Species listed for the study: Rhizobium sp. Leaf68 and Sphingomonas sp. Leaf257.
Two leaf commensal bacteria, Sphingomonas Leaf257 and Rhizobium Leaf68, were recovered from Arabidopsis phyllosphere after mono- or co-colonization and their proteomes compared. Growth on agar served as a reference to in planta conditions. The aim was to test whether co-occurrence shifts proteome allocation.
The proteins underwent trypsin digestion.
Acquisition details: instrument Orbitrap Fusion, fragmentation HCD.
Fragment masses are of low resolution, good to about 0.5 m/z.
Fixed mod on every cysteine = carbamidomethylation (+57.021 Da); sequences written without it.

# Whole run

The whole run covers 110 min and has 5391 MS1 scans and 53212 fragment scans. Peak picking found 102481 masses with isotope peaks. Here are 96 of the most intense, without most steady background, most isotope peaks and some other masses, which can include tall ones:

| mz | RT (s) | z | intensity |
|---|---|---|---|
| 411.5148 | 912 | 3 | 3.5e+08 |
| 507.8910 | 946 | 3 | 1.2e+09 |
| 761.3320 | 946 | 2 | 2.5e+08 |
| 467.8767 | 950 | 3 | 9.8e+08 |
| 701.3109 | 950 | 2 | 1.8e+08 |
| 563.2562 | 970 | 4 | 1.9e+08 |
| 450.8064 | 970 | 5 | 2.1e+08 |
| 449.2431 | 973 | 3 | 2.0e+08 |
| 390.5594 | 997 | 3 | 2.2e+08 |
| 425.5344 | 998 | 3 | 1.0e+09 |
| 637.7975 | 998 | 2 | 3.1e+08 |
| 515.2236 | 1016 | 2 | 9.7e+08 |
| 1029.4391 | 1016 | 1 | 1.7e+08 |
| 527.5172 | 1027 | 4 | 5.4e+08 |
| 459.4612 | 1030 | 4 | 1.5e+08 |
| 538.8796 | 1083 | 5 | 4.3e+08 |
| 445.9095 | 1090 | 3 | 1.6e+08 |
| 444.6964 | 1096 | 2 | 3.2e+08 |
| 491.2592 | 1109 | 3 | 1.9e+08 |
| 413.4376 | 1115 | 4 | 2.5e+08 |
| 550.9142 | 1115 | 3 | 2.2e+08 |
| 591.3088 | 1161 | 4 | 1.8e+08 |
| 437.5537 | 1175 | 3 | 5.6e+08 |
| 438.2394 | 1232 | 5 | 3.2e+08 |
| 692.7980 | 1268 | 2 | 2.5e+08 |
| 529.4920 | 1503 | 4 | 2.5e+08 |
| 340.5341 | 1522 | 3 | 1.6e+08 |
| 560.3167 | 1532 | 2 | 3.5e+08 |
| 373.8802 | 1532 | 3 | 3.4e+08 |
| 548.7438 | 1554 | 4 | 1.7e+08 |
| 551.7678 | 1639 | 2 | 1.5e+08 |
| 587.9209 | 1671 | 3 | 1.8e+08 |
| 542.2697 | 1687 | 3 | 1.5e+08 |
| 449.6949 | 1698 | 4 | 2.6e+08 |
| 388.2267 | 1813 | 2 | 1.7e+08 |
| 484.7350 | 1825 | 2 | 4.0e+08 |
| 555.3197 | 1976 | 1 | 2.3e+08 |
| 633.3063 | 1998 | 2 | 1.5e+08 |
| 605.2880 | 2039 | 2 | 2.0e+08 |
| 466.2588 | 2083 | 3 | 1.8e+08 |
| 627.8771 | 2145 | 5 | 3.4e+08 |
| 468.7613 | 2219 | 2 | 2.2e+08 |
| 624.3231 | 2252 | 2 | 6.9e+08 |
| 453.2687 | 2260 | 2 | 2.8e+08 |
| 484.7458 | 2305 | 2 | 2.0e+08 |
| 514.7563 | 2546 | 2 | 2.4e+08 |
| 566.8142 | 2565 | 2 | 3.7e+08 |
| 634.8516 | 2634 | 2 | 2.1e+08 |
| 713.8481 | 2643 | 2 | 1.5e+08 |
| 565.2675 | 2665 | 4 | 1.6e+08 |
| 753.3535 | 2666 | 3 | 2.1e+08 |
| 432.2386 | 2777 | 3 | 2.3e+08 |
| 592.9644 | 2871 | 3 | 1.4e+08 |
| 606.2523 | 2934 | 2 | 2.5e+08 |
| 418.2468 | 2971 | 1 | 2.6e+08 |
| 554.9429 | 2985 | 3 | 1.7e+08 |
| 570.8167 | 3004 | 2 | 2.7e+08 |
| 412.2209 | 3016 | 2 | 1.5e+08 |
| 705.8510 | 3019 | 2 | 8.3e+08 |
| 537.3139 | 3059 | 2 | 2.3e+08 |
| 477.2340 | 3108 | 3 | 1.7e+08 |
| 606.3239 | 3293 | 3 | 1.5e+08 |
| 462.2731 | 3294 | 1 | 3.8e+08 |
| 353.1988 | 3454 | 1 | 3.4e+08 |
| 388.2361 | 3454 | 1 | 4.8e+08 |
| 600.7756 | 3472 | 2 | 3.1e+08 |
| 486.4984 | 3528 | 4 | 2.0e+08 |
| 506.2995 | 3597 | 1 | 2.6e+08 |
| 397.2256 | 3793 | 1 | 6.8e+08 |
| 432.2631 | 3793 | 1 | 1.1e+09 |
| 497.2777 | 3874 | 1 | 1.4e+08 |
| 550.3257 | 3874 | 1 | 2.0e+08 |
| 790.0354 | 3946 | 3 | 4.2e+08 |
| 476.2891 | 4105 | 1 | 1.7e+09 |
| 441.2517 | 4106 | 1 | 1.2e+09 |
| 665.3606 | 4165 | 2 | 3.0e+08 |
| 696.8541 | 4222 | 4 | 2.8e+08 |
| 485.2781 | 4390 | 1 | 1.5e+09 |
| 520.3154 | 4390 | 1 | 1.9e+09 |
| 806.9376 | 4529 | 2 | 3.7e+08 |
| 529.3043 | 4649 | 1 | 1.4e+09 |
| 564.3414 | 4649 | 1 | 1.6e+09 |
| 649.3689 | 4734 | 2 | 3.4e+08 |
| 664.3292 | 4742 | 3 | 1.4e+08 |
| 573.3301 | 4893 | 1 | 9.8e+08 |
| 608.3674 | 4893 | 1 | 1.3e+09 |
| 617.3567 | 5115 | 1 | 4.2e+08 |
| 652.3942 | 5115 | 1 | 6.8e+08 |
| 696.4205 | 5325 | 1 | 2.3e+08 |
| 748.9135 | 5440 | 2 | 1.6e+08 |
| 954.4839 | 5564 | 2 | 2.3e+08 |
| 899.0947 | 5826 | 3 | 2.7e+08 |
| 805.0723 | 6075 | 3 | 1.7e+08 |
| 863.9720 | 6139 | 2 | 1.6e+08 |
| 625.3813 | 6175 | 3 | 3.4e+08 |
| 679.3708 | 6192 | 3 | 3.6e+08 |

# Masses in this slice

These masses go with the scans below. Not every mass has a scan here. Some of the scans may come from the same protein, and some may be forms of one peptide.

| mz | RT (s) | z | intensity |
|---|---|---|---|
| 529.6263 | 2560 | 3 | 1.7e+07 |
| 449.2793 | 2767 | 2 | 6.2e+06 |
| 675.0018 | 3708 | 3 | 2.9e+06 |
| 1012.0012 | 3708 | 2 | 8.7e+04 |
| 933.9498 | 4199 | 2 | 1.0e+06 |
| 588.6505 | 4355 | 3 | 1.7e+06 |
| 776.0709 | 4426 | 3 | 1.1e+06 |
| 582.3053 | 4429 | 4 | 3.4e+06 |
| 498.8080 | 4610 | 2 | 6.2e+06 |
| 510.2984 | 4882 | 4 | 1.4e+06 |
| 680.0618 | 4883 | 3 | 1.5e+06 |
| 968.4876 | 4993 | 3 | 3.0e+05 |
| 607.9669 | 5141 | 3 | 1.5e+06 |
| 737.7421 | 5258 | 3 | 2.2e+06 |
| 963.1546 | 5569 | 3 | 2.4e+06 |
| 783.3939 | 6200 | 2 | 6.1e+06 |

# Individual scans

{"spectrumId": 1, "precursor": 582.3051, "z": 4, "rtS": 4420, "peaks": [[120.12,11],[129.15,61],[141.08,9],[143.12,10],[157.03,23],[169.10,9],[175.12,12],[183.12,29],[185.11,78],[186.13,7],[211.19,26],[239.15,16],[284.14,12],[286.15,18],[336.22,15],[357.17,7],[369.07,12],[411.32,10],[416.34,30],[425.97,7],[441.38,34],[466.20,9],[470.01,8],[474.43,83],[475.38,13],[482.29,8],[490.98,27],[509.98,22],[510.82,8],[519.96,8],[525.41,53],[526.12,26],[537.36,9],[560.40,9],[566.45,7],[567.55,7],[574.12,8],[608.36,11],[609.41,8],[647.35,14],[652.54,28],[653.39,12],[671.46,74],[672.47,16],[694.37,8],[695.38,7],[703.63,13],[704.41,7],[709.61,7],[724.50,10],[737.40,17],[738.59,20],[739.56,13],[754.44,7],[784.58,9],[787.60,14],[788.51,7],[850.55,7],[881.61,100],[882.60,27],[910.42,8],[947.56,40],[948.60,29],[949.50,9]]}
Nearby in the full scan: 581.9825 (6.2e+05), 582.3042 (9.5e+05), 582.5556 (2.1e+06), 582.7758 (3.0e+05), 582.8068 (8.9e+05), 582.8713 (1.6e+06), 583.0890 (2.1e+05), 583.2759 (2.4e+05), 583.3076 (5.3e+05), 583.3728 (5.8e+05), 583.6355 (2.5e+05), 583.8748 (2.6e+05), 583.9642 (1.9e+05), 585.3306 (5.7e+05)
Labelled peaks: 175.12 y1; 466.20 y3; 537.36 y4; 608.36 y5; 737.40 y6; 850.55 y7; 425.97 y7++; 947.56 y8; 474.43 y8++; 566.45 y10++; 652.54 y12++; 647.35 y18+++; 157.03 b2; 525.41 b5; 910.42 b9; 286.15 y2-NH3; 129.15 a2; 754.44 a8; 948.60 y8 iso1
Best hit: GVACHIGSQLGDLAPLEAAYKR
Est. probability: 99%
From: Diaminopimelate decarboxylase (lysA, A0A7Y7QV51, Sphingomonas sanguinis)

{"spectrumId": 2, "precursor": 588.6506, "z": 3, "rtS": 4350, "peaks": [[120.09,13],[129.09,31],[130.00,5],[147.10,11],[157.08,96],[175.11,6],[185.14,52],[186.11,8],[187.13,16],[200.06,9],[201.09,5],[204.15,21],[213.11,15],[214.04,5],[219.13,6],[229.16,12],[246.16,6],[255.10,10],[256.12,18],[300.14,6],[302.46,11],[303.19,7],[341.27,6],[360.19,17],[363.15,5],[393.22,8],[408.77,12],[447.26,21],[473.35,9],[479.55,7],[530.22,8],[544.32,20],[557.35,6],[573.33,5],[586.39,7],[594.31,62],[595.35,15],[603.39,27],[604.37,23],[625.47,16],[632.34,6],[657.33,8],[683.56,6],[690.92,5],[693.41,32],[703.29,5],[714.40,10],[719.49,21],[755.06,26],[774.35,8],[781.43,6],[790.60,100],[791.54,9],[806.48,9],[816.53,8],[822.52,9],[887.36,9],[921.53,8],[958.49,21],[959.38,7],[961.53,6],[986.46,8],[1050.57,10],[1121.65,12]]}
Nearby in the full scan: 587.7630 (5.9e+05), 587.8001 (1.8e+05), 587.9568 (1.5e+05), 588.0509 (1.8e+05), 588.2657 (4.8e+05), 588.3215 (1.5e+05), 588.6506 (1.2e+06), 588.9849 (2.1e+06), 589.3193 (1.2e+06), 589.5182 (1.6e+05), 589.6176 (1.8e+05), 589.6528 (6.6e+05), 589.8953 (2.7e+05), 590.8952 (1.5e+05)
Labelled peaks: 147.10 y1; 204.15 y2; 303.19 y3; 360.19 y4; 447.26 y5; 594.31 y6; 693.41 y7; 806.48 y8; 921.53 y9; 1050.57 y10; 1121.65 y11; 625.47 y12++; 690.92 y13++; 719.49 y14++; 755.06 y15++; 790.60 y16++; 185.14 b2; 256.12 b3; 714.40 b8; 958.49 b10; 129.09 y1-H2O; 187.13 y2-NH3; 157.08 a2; 120.09 immonium F; 595.35 y6 iso1; 959.38 b10 iso1
Best hit: ALAAGMKAEDIVFSGVGK
Est. probability: 99%
From: Diaminopimelate decarboxylase (lysA, A0A7Y7QV51, Sphingomonas sanguinis)

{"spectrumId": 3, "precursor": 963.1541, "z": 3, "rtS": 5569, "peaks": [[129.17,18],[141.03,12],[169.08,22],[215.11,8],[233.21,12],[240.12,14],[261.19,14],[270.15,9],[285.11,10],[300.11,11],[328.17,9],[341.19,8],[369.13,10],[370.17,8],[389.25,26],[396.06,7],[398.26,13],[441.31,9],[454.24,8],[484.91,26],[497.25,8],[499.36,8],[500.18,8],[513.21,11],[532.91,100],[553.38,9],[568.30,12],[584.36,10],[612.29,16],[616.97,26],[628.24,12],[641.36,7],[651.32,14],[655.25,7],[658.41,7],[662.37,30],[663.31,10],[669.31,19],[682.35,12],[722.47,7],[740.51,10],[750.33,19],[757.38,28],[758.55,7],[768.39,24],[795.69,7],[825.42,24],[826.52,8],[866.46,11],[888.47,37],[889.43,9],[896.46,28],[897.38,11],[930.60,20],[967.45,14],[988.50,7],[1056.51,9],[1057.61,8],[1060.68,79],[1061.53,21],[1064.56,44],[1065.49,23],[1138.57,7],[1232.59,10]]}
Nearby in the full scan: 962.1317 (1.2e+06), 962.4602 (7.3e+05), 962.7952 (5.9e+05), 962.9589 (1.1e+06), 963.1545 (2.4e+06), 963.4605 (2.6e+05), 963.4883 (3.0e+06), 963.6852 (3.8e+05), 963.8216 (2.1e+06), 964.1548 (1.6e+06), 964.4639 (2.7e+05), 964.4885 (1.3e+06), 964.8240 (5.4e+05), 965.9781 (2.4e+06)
Labelled peaks: 662.37 y6; 825.42 y7; 896.46 y8; 967.45 y9; 1064.56 y10; 532.91 y10++; 568.30 y11++; 1232.59 y12; 616.97 y12++; 682.35 y13++; 866.46 y17++; 930.60 y18++; 1060.68 y20++; 215.11 b2; 328.17 b3; 499.36 b6; 612.29 b7; 669.31 b8; 768.39 b9; 651.32 b8-H2O; 750.33 b9-H2O; 300.11 a3; 584.36 a7; 641.36 a8; 740.51 y21+++ or a9; 663.31 y6 iso1; 826.52 y7 iso1; 897.38 y8 iso1; 1065.49 y10 iso1
Best hit: VDLGGGLGVPYKPGDVMPAPAAYGEMVAR
Est. probability: 99%
From: Diaminopimelate decarboxylase (lysA, A0A7Y7QV51, Sphingomonas sanguinis)

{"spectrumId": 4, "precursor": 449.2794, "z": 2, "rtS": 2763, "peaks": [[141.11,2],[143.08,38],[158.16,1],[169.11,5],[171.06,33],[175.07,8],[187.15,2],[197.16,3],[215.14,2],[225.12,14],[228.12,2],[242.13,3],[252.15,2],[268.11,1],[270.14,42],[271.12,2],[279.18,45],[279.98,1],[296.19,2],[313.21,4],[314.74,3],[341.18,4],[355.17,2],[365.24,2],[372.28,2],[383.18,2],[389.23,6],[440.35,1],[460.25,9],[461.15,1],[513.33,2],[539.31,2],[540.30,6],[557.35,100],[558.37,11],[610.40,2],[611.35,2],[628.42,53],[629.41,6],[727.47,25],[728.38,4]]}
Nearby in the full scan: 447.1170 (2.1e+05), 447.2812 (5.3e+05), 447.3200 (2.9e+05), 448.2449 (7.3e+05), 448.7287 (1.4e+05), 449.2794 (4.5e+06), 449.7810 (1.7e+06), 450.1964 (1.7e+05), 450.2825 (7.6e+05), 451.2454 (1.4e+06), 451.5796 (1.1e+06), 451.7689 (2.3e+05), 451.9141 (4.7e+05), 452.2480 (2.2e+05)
Labelled peaks: 175.07 y1; 389.23 y3; 460.25 y4; 557.35 y5; 279.18 y5++; 628.42 y6; 314.74 y6++; 727.47 y7; 171.06 b2; 270.14 b3; 341.18 b4; 539.31 y5-H2O; 540.30 y5-NH3; 611.35 y6-NH3; 252.15 b3-H2O; 143.08 a2; 242.13 a3; 313.21 a4; 461.15 y4 iso1; 558.37 y5 iso1; 629.41 y6 iso1; 728.38 y7 iso1
Best hit: GLVAPATLR
Est. probability: 99%
From: Diaminopimelate decarboxylase (lysA, A0A7Y7QV51, Sphingomonas sanguinis)

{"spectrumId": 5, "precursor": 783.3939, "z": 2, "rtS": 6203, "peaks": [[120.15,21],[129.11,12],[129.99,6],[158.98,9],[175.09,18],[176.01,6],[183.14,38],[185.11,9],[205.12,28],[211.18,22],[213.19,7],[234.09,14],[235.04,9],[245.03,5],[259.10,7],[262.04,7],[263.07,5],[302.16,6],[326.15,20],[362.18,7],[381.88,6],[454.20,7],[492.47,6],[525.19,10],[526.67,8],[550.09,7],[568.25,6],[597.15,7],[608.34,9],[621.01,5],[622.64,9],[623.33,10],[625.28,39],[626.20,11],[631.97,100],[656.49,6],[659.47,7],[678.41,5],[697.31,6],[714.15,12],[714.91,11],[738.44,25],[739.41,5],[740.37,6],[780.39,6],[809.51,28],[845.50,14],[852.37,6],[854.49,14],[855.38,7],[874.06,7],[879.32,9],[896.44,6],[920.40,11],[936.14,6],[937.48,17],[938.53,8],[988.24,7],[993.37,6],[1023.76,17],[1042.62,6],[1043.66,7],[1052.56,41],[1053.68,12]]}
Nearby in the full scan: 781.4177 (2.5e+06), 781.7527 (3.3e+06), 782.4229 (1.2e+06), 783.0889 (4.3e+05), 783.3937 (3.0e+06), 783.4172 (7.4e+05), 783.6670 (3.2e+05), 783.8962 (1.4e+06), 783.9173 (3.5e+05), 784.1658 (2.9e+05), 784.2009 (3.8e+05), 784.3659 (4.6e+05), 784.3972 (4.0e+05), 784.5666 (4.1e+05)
Labelled peaks: 175.09 y1; 568.25 y4; 625.28 y5; 738.44 y6; 809.51 y7; 937.48 y8; 1052.56 y9; 631.97 y11++; 205.12 b2; 608.34 y5-NH3; 920.40 y8-NH3; 740.37 b7-NH3; 626.20 y5 iso1; 938.53 y8 iso1; 1053.68 y9 iso1
Best hit: FGVPIDQALGMFDR
Est. probability: 99%
From: Diaminopimelate decarboxylase (lysA, A0A7Y7QV51, Sphingomonas sanguinis)

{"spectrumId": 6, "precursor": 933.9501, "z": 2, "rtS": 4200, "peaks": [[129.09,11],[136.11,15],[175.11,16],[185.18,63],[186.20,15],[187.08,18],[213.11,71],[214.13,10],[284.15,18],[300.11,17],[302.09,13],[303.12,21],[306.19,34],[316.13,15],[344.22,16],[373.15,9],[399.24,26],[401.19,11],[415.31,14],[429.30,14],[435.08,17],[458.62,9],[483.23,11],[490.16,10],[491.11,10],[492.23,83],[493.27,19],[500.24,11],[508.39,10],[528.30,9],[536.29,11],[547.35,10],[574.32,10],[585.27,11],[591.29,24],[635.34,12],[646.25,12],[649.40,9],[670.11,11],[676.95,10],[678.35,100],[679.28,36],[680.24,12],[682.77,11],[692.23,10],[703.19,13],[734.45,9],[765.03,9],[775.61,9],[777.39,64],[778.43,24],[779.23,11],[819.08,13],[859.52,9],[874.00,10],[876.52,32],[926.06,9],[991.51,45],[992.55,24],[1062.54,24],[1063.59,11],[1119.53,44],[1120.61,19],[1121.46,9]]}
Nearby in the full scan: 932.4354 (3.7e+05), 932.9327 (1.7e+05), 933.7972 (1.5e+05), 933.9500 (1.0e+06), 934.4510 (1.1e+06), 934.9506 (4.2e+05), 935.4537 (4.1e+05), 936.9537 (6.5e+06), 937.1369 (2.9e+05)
Labelled peaks: 175.11 y1; 306.19 y2; 435.08 y3; 492.23 y4; 591.29 y5; 678.35 y6; 777.39 y7; 876.52 y8; 991.51 y9; 1062.54 y10; 1119.53 y11; 213.11 b2; 284.15 b3; 399.24 b4; 528.30 b5; 585.27 b6; 574.32 y5-NH3; 185.18 a2; 500.24 a5; 136.11 immonium Y; 493.27 y4 iso1; 679.28 y6 iso1; 778.43 y7 iso1; 992.55 y9 iso1; 1063.59 y10 iso1; 1120.61 y11 iso1
Best hit: VLADEGYGADVVSVGEMR
Est. probability: 99%
From: Diaminopimelate decarboxylase (lysA, A0A7Y7QV51, Sphingomonas sanguinis)

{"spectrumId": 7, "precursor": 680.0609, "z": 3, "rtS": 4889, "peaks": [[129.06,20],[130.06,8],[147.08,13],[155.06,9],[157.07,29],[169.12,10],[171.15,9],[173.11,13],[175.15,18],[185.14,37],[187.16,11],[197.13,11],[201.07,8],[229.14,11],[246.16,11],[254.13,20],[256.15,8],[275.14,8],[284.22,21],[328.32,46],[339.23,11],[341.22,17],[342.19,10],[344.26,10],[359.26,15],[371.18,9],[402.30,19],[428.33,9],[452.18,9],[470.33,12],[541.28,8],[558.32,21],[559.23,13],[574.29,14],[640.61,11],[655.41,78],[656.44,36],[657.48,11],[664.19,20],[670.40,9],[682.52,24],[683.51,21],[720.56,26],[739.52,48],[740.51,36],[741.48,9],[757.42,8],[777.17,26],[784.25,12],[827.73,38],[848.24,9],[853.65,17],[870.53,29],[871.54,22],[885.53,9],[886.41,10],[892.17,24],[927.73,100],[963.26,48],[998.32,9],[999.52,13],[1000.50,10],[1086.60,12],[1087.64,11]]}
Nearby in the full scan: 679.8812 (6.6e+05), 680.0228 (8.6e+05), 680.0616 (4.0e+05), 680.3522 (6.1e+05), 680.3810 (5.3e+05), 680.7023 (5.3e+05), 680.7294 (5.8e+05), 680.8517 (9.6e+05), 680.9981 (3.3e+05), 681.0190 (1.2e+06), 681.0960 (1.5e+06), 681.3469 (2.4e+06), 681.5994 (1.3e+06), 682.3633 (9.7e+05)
Labelled peaks: 147.08 y1; 275.14 y2; 574.29 y4; 664.19 y11++; 720.56 y12++; 777.17 y13++; 827.73 y14++; 892.17 y15++; 927.73 y16++; 963.26 y17++; 185.14 b2; 256.15 b3; 157.07 a2
Best hit: IAAETIIAAERVPEWLKK
Est. probability: 98%
From: Diaminopimelate decarboxylase (lysA, A0A7Y7QV51, Sphingomonas sanguinis)

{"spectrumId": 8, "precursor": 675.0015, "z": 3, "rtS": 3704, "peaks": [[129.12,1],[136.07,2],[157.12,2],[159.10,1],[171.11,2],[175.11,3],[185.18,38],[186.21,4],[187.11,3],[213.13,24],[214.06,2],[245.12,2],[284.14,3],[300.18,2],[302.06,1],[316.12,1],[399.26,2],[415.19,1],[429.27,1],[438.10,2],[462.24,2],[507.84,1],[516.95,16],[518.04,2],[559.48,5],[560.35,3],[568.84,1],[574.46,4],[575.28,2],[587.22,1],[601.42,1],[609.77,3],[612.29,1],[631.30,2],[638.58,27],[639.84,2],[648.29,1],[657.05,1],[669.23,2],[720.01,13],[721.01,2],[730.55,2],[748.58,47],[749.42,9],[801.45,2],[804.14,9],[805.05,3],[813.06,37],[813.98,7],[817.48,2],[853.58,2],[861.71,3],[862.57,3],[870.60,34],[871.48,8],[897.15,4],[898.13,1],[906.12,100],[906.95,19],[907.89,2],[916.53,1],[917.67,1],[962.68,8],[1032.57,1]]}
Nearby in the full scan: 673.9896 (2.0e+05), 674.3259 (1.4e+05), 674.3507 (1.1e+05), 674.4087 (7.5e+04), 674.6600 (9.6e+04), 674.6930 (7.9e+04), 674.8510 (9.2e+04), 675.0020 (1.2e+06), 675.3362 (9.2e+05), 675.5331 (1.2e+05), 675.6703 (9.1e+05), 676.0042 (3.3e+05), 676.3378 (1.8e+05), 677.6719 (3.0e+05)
Against scan 6, the neutral mass is about 156.10 Da heavier. Recurring here: scan 6's b2, b3, b4 and y1. Shifted by that mass: that scan's y2 to 462.24 (y3 here).
Labelled peaks: 175.11 y1; 462.24 y3; 516.95 y9++; 609.77 y11++; 638.58 y12++; 720.01 y13++; 748.58 y14++; 813.06 y15++; 870.60 y16++; 906.12 y17++; 962.68 y18++; 213.13 b2; 284.14 b3; 399.26 b4; 157.12 y1-H2O; 817.48 y7-NH3; 804.14 y15-H2O++; 185.18 a2; 136.07 immonium Y
Best hit: VLADEGYGADVVSVGEMRR
Est. probability: 99%
From: Diaminopimelate decarboxylase (lysA, A0A7Y7QV51, Sphingomonas sanguinis)

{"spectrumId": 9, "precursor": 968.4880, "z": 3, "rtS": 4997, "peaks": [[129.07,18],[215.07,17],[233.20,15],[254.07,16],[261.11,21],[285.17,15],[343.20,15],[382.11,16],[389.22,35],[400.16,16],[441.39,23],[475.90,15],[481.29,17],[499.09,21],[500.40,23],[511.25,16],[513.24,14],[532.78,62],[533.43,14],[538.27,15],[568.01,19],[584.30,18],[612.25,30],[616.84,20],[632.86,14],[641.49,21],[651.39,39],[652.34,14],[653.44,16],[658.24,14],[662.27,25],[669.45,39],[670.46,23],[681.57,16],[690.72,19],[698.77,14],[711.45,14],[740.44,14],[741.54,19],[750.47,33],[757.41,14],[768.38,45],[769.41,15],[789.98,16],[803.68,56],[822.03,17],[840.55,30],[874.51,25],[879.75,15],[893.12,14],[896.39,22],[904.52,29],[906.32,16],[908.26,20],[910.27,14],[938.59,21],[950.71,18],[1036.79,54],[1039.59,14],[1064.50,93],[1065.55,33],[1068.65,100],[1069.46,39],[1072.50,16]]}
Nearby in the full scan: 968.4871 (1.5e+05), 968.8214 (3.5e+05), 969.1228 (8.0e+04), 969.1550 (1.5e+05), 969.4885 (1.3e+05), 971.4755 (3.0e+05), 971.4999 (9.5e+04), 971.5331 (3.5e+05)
Compared with scan 3, this peptide measures about 16.00 Da heavier. Recurring here: scan 3's b7, b8, b9, y6, y8, y10, y10++ and y12++. Moved by the same mass, divided by the ion's charge: scan 3's y17++ to 874.51, y18++ to 938.59, y20++ to 1068.65.
Labelled peaks: 662.27 y6; 896.39 y8; 1064.50 y10; 532.78 y10++; 616.84 y12++; 874.51 y17++; 938.59 y18++; 1068.65 y20++; 215.07 b2; 612.25 b7; 669.45 b8; 768.38 b9; 651.39 b8-H2O; 750.47 b9-H2O; 584.30 a7; 652.34 b8-H2O iso1; 769.41 b9 iso1; 1065.55 y10 iso1
Best hit: VDLGGGLGVPYKPGDVM(ox)PAPAAYGEMVAR
Est. probability: 98%
From: Diaminopimelate decarboxylase (lysA, A0A7Y7QV51, Sphingomonas sanguinis)

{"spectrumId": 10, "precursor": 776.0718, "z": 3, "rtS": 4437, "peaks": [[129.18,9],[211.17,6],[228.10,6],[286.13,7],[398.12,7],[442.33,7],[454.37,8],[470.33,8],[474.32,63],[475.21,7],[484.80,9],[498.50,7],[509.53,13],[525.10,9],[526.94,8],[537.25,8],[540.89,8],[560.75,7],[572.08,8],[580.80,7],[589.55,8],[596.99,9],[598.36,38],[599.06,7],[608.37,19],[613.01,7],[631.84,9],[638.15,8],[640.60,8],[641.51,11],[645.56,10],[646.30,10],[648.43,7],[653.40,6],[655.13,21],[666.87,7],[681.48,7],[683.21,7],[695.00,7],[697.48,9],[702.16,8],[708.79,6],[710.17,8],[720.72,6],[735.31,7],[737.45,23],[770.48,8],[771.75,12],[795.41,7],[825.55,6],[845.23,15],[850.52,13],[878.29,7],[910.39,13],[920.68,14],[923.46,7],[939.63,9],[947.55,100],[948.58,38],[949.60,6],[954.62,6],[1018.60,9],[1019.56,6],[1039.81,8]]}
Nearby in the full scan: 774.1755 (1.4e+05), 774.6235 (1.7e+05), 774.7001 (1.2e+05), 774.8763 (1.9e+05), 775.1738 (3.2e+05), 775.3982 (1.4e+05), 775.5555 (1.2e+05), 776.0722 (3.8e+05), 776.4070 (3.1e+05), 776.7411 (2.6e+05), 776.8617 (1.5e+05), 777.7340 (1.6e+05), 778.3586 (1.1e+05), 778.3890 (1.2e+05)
The same neutral mass as scan 1, in a different charge state and at about the same time. Recurring here: scan 1's b5, b9, y4, y5, y6, y7, y8 and y8++.
Labelled peaks: 537.25 y4; 608.37 y5; 737.45 y6; 850.52 y7; 947.55 y8; 474.32 y8++; 1018.60 y9; 845.23 y16++; 228.10 b3; 525.10 b5; 910.39 b9; 540.89 b11++; 598.36 b12++; 655.13 b13++; 795.41 b16++; 129.18 a2; 646.30 b13-NH3++ or b13-H2O++; 948.58 y8 iso1; 1019.56 y9 iso1
Best hit: GVACHIGSQLGDLAPLEAAYKR
Est. probability: 99%
From: Diaminopimelate decarboxylase (lysA, A0A7Y7QV51, Sphingomonas sanguinis)

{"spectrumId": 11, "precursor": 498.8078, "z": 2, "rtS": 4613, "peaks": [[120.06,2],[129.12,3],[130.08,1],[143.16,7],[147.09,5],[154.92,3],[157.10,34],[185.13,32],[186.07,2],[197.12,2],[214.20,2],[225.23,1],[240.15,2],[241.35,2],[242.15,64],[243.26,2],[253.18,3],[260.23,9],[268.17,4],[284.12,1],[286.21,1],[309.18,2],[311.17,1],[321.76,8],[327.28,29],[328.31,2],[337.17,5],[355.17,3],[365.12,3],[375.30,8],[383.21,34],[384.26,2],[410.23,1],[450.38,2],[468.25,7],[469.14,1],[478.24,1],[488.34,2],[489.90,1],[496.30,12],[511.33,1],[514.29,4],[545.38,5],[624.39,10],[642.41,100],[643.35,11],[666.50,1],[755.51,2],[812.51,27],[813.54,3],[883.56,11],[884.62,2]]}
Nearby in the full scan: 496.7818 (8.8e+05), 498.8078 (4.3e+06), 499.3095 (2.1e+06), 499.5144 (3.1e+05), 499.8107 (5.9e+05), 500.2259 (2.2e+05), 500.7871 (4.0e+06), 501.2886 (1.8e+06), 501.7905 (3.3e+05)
Labelled peaks: 147.09 y1; 260.23 y2; 375.30 y3; 488.34 y4; 545.38 y5; 642.41 y6; 321.76 y6++; 755.51 y7; 812.51 y8; 883.56 y9; 185.13 b2; 242.15 b3; 355.17 b4; 129.12 y1-H2O; 624.39 y6-H2O; 337.17 b4-H2O; 157.10 a2; 214.20 a3; 327.28 a4; 643.35 y6 iso1; 813.54 y8 iso1; 884.62 y9 iso1
Best hit: LAGLPGIDLK
Est. probability: 99%
From: Diaminopimelate decarboxylase (lysA, A0A7Y7QV51, Sphingomonas sanguinis)

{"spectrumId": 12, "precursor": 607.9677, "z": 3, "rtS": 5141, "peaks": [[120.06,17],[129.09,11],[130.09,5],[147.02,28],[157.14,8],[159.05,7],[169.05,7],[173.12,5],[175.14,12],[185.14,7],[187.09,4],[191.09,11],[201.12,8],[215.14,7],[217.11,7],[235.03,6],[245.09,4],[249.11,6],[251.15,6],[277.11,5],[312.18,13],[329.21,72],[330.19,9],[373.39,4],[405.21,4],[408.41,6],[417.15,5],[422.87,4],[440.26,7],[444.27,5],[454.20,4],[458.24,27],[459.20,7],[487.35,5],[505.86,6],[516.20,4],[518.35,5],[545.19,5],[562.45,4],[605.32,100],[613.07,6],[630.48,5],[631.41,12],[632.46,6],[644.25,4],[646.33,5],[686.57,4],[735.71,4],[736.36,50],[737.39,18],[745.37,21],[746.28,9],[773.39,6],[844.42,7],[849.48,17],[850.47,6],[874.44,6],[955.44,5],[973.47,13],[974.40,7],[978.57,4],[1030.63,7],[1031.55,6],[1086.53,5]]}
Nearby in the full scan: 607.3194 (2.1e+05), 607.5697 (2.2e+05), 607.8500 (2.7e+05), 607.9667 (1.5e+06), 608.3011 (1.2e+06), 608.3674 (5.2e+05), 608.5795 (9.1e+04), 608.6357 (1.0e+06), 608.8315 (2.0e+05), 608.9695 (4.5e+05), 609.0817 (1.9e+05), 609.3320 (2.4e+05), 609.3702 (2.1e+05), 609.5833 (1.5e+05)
Labelled peaks: 175.14 y1; 458.24 y4; 605.32 y5; 736.36 y6; 849.48 y7; 978.57 y8; 201.12 b2; 444.27 b4; 630.48 b5; 745.37 b6; 844.42 b7; 422.87 b7++; 973.47 b8; 487.35 b8++; 1086.53 b9; 157.14 y1-H2O; 215.14 y2-NH3; 440.26 y4-H2O; 955.44 b8-H2O; 173.12 a2; 312.18 b3-NH3 or y3-NH3; 329.21 y3 or b3; 120.06 immonium F; 159.05 immonium W; 459.20 y4 iso1; 737.39 y6 iso1; 746.28 b6 iso1; 850.47 y7 iso1; 974.40 b8 iso1
Best hit: VTKDWDVELMFEPGR
Est. probability: 99%
From: Diaminopimelate decarboxylase (lysA, A0A7Y7QV51, Sphingomonas sanguinis)

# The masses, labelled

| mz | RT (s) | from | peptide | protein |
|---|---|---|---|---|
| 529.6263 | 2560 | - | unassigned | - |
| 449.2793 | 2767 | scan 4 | GLVAPATLR | lysA |
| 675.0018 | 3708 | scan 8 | VLADEGYGADVVSVGEMRR | lysA |
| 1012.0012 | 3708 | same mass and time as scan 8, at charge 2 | VLADEGYGADVVSVGEMRR | lysA |
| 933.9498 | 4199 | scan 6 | VLADEGYGADVVSVGEMR | lysA |
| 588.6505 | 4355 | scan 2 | ALAAGMKAEDIVFSGVGK | lysA |
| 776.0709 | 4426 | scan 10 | GVACHIGSQLGDLAPLEAAYKR | lysA |
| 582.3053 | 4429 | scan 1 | GVACHIGSQLGDLAPLEAAYKR | lysA |
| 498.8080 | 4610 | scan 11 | LAGLPGIDLK | lysA |
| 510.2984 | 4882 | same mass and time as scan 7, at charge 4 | IAAETIIAAERVPEWLKK | lysA |
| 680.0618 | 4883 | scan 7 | IAAETIIAAERVPEWLKK | lysA |
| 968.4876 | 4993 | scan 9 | VDLGGGLGVPYKPGDVM(ox)PAPAAYGEMVAR | lysA |
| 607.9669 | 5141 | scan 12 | VTKDWDVELMFEPGR | lysA |
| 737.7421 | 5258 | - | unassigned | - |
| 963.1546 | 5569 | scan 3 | VDLGGGLGVPYKPGDVMPAPAAYGEMVAR | lysA |
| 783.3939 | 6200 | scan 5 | FGVPIDQALGMFDR | lysA |

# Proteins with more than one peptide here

- Scans 1, 2, 3, 4, 5, 6, 7, 8, 9, 10, 11 and 12: 10 peptides of Diaminopimelate decarboxylase (lysA, A0A7Y7QV51, Sphingomonas sanguinis). These scans cover residues 71-107, 142-150, 172-217, 235-278 and 403-420 of its 420 residues.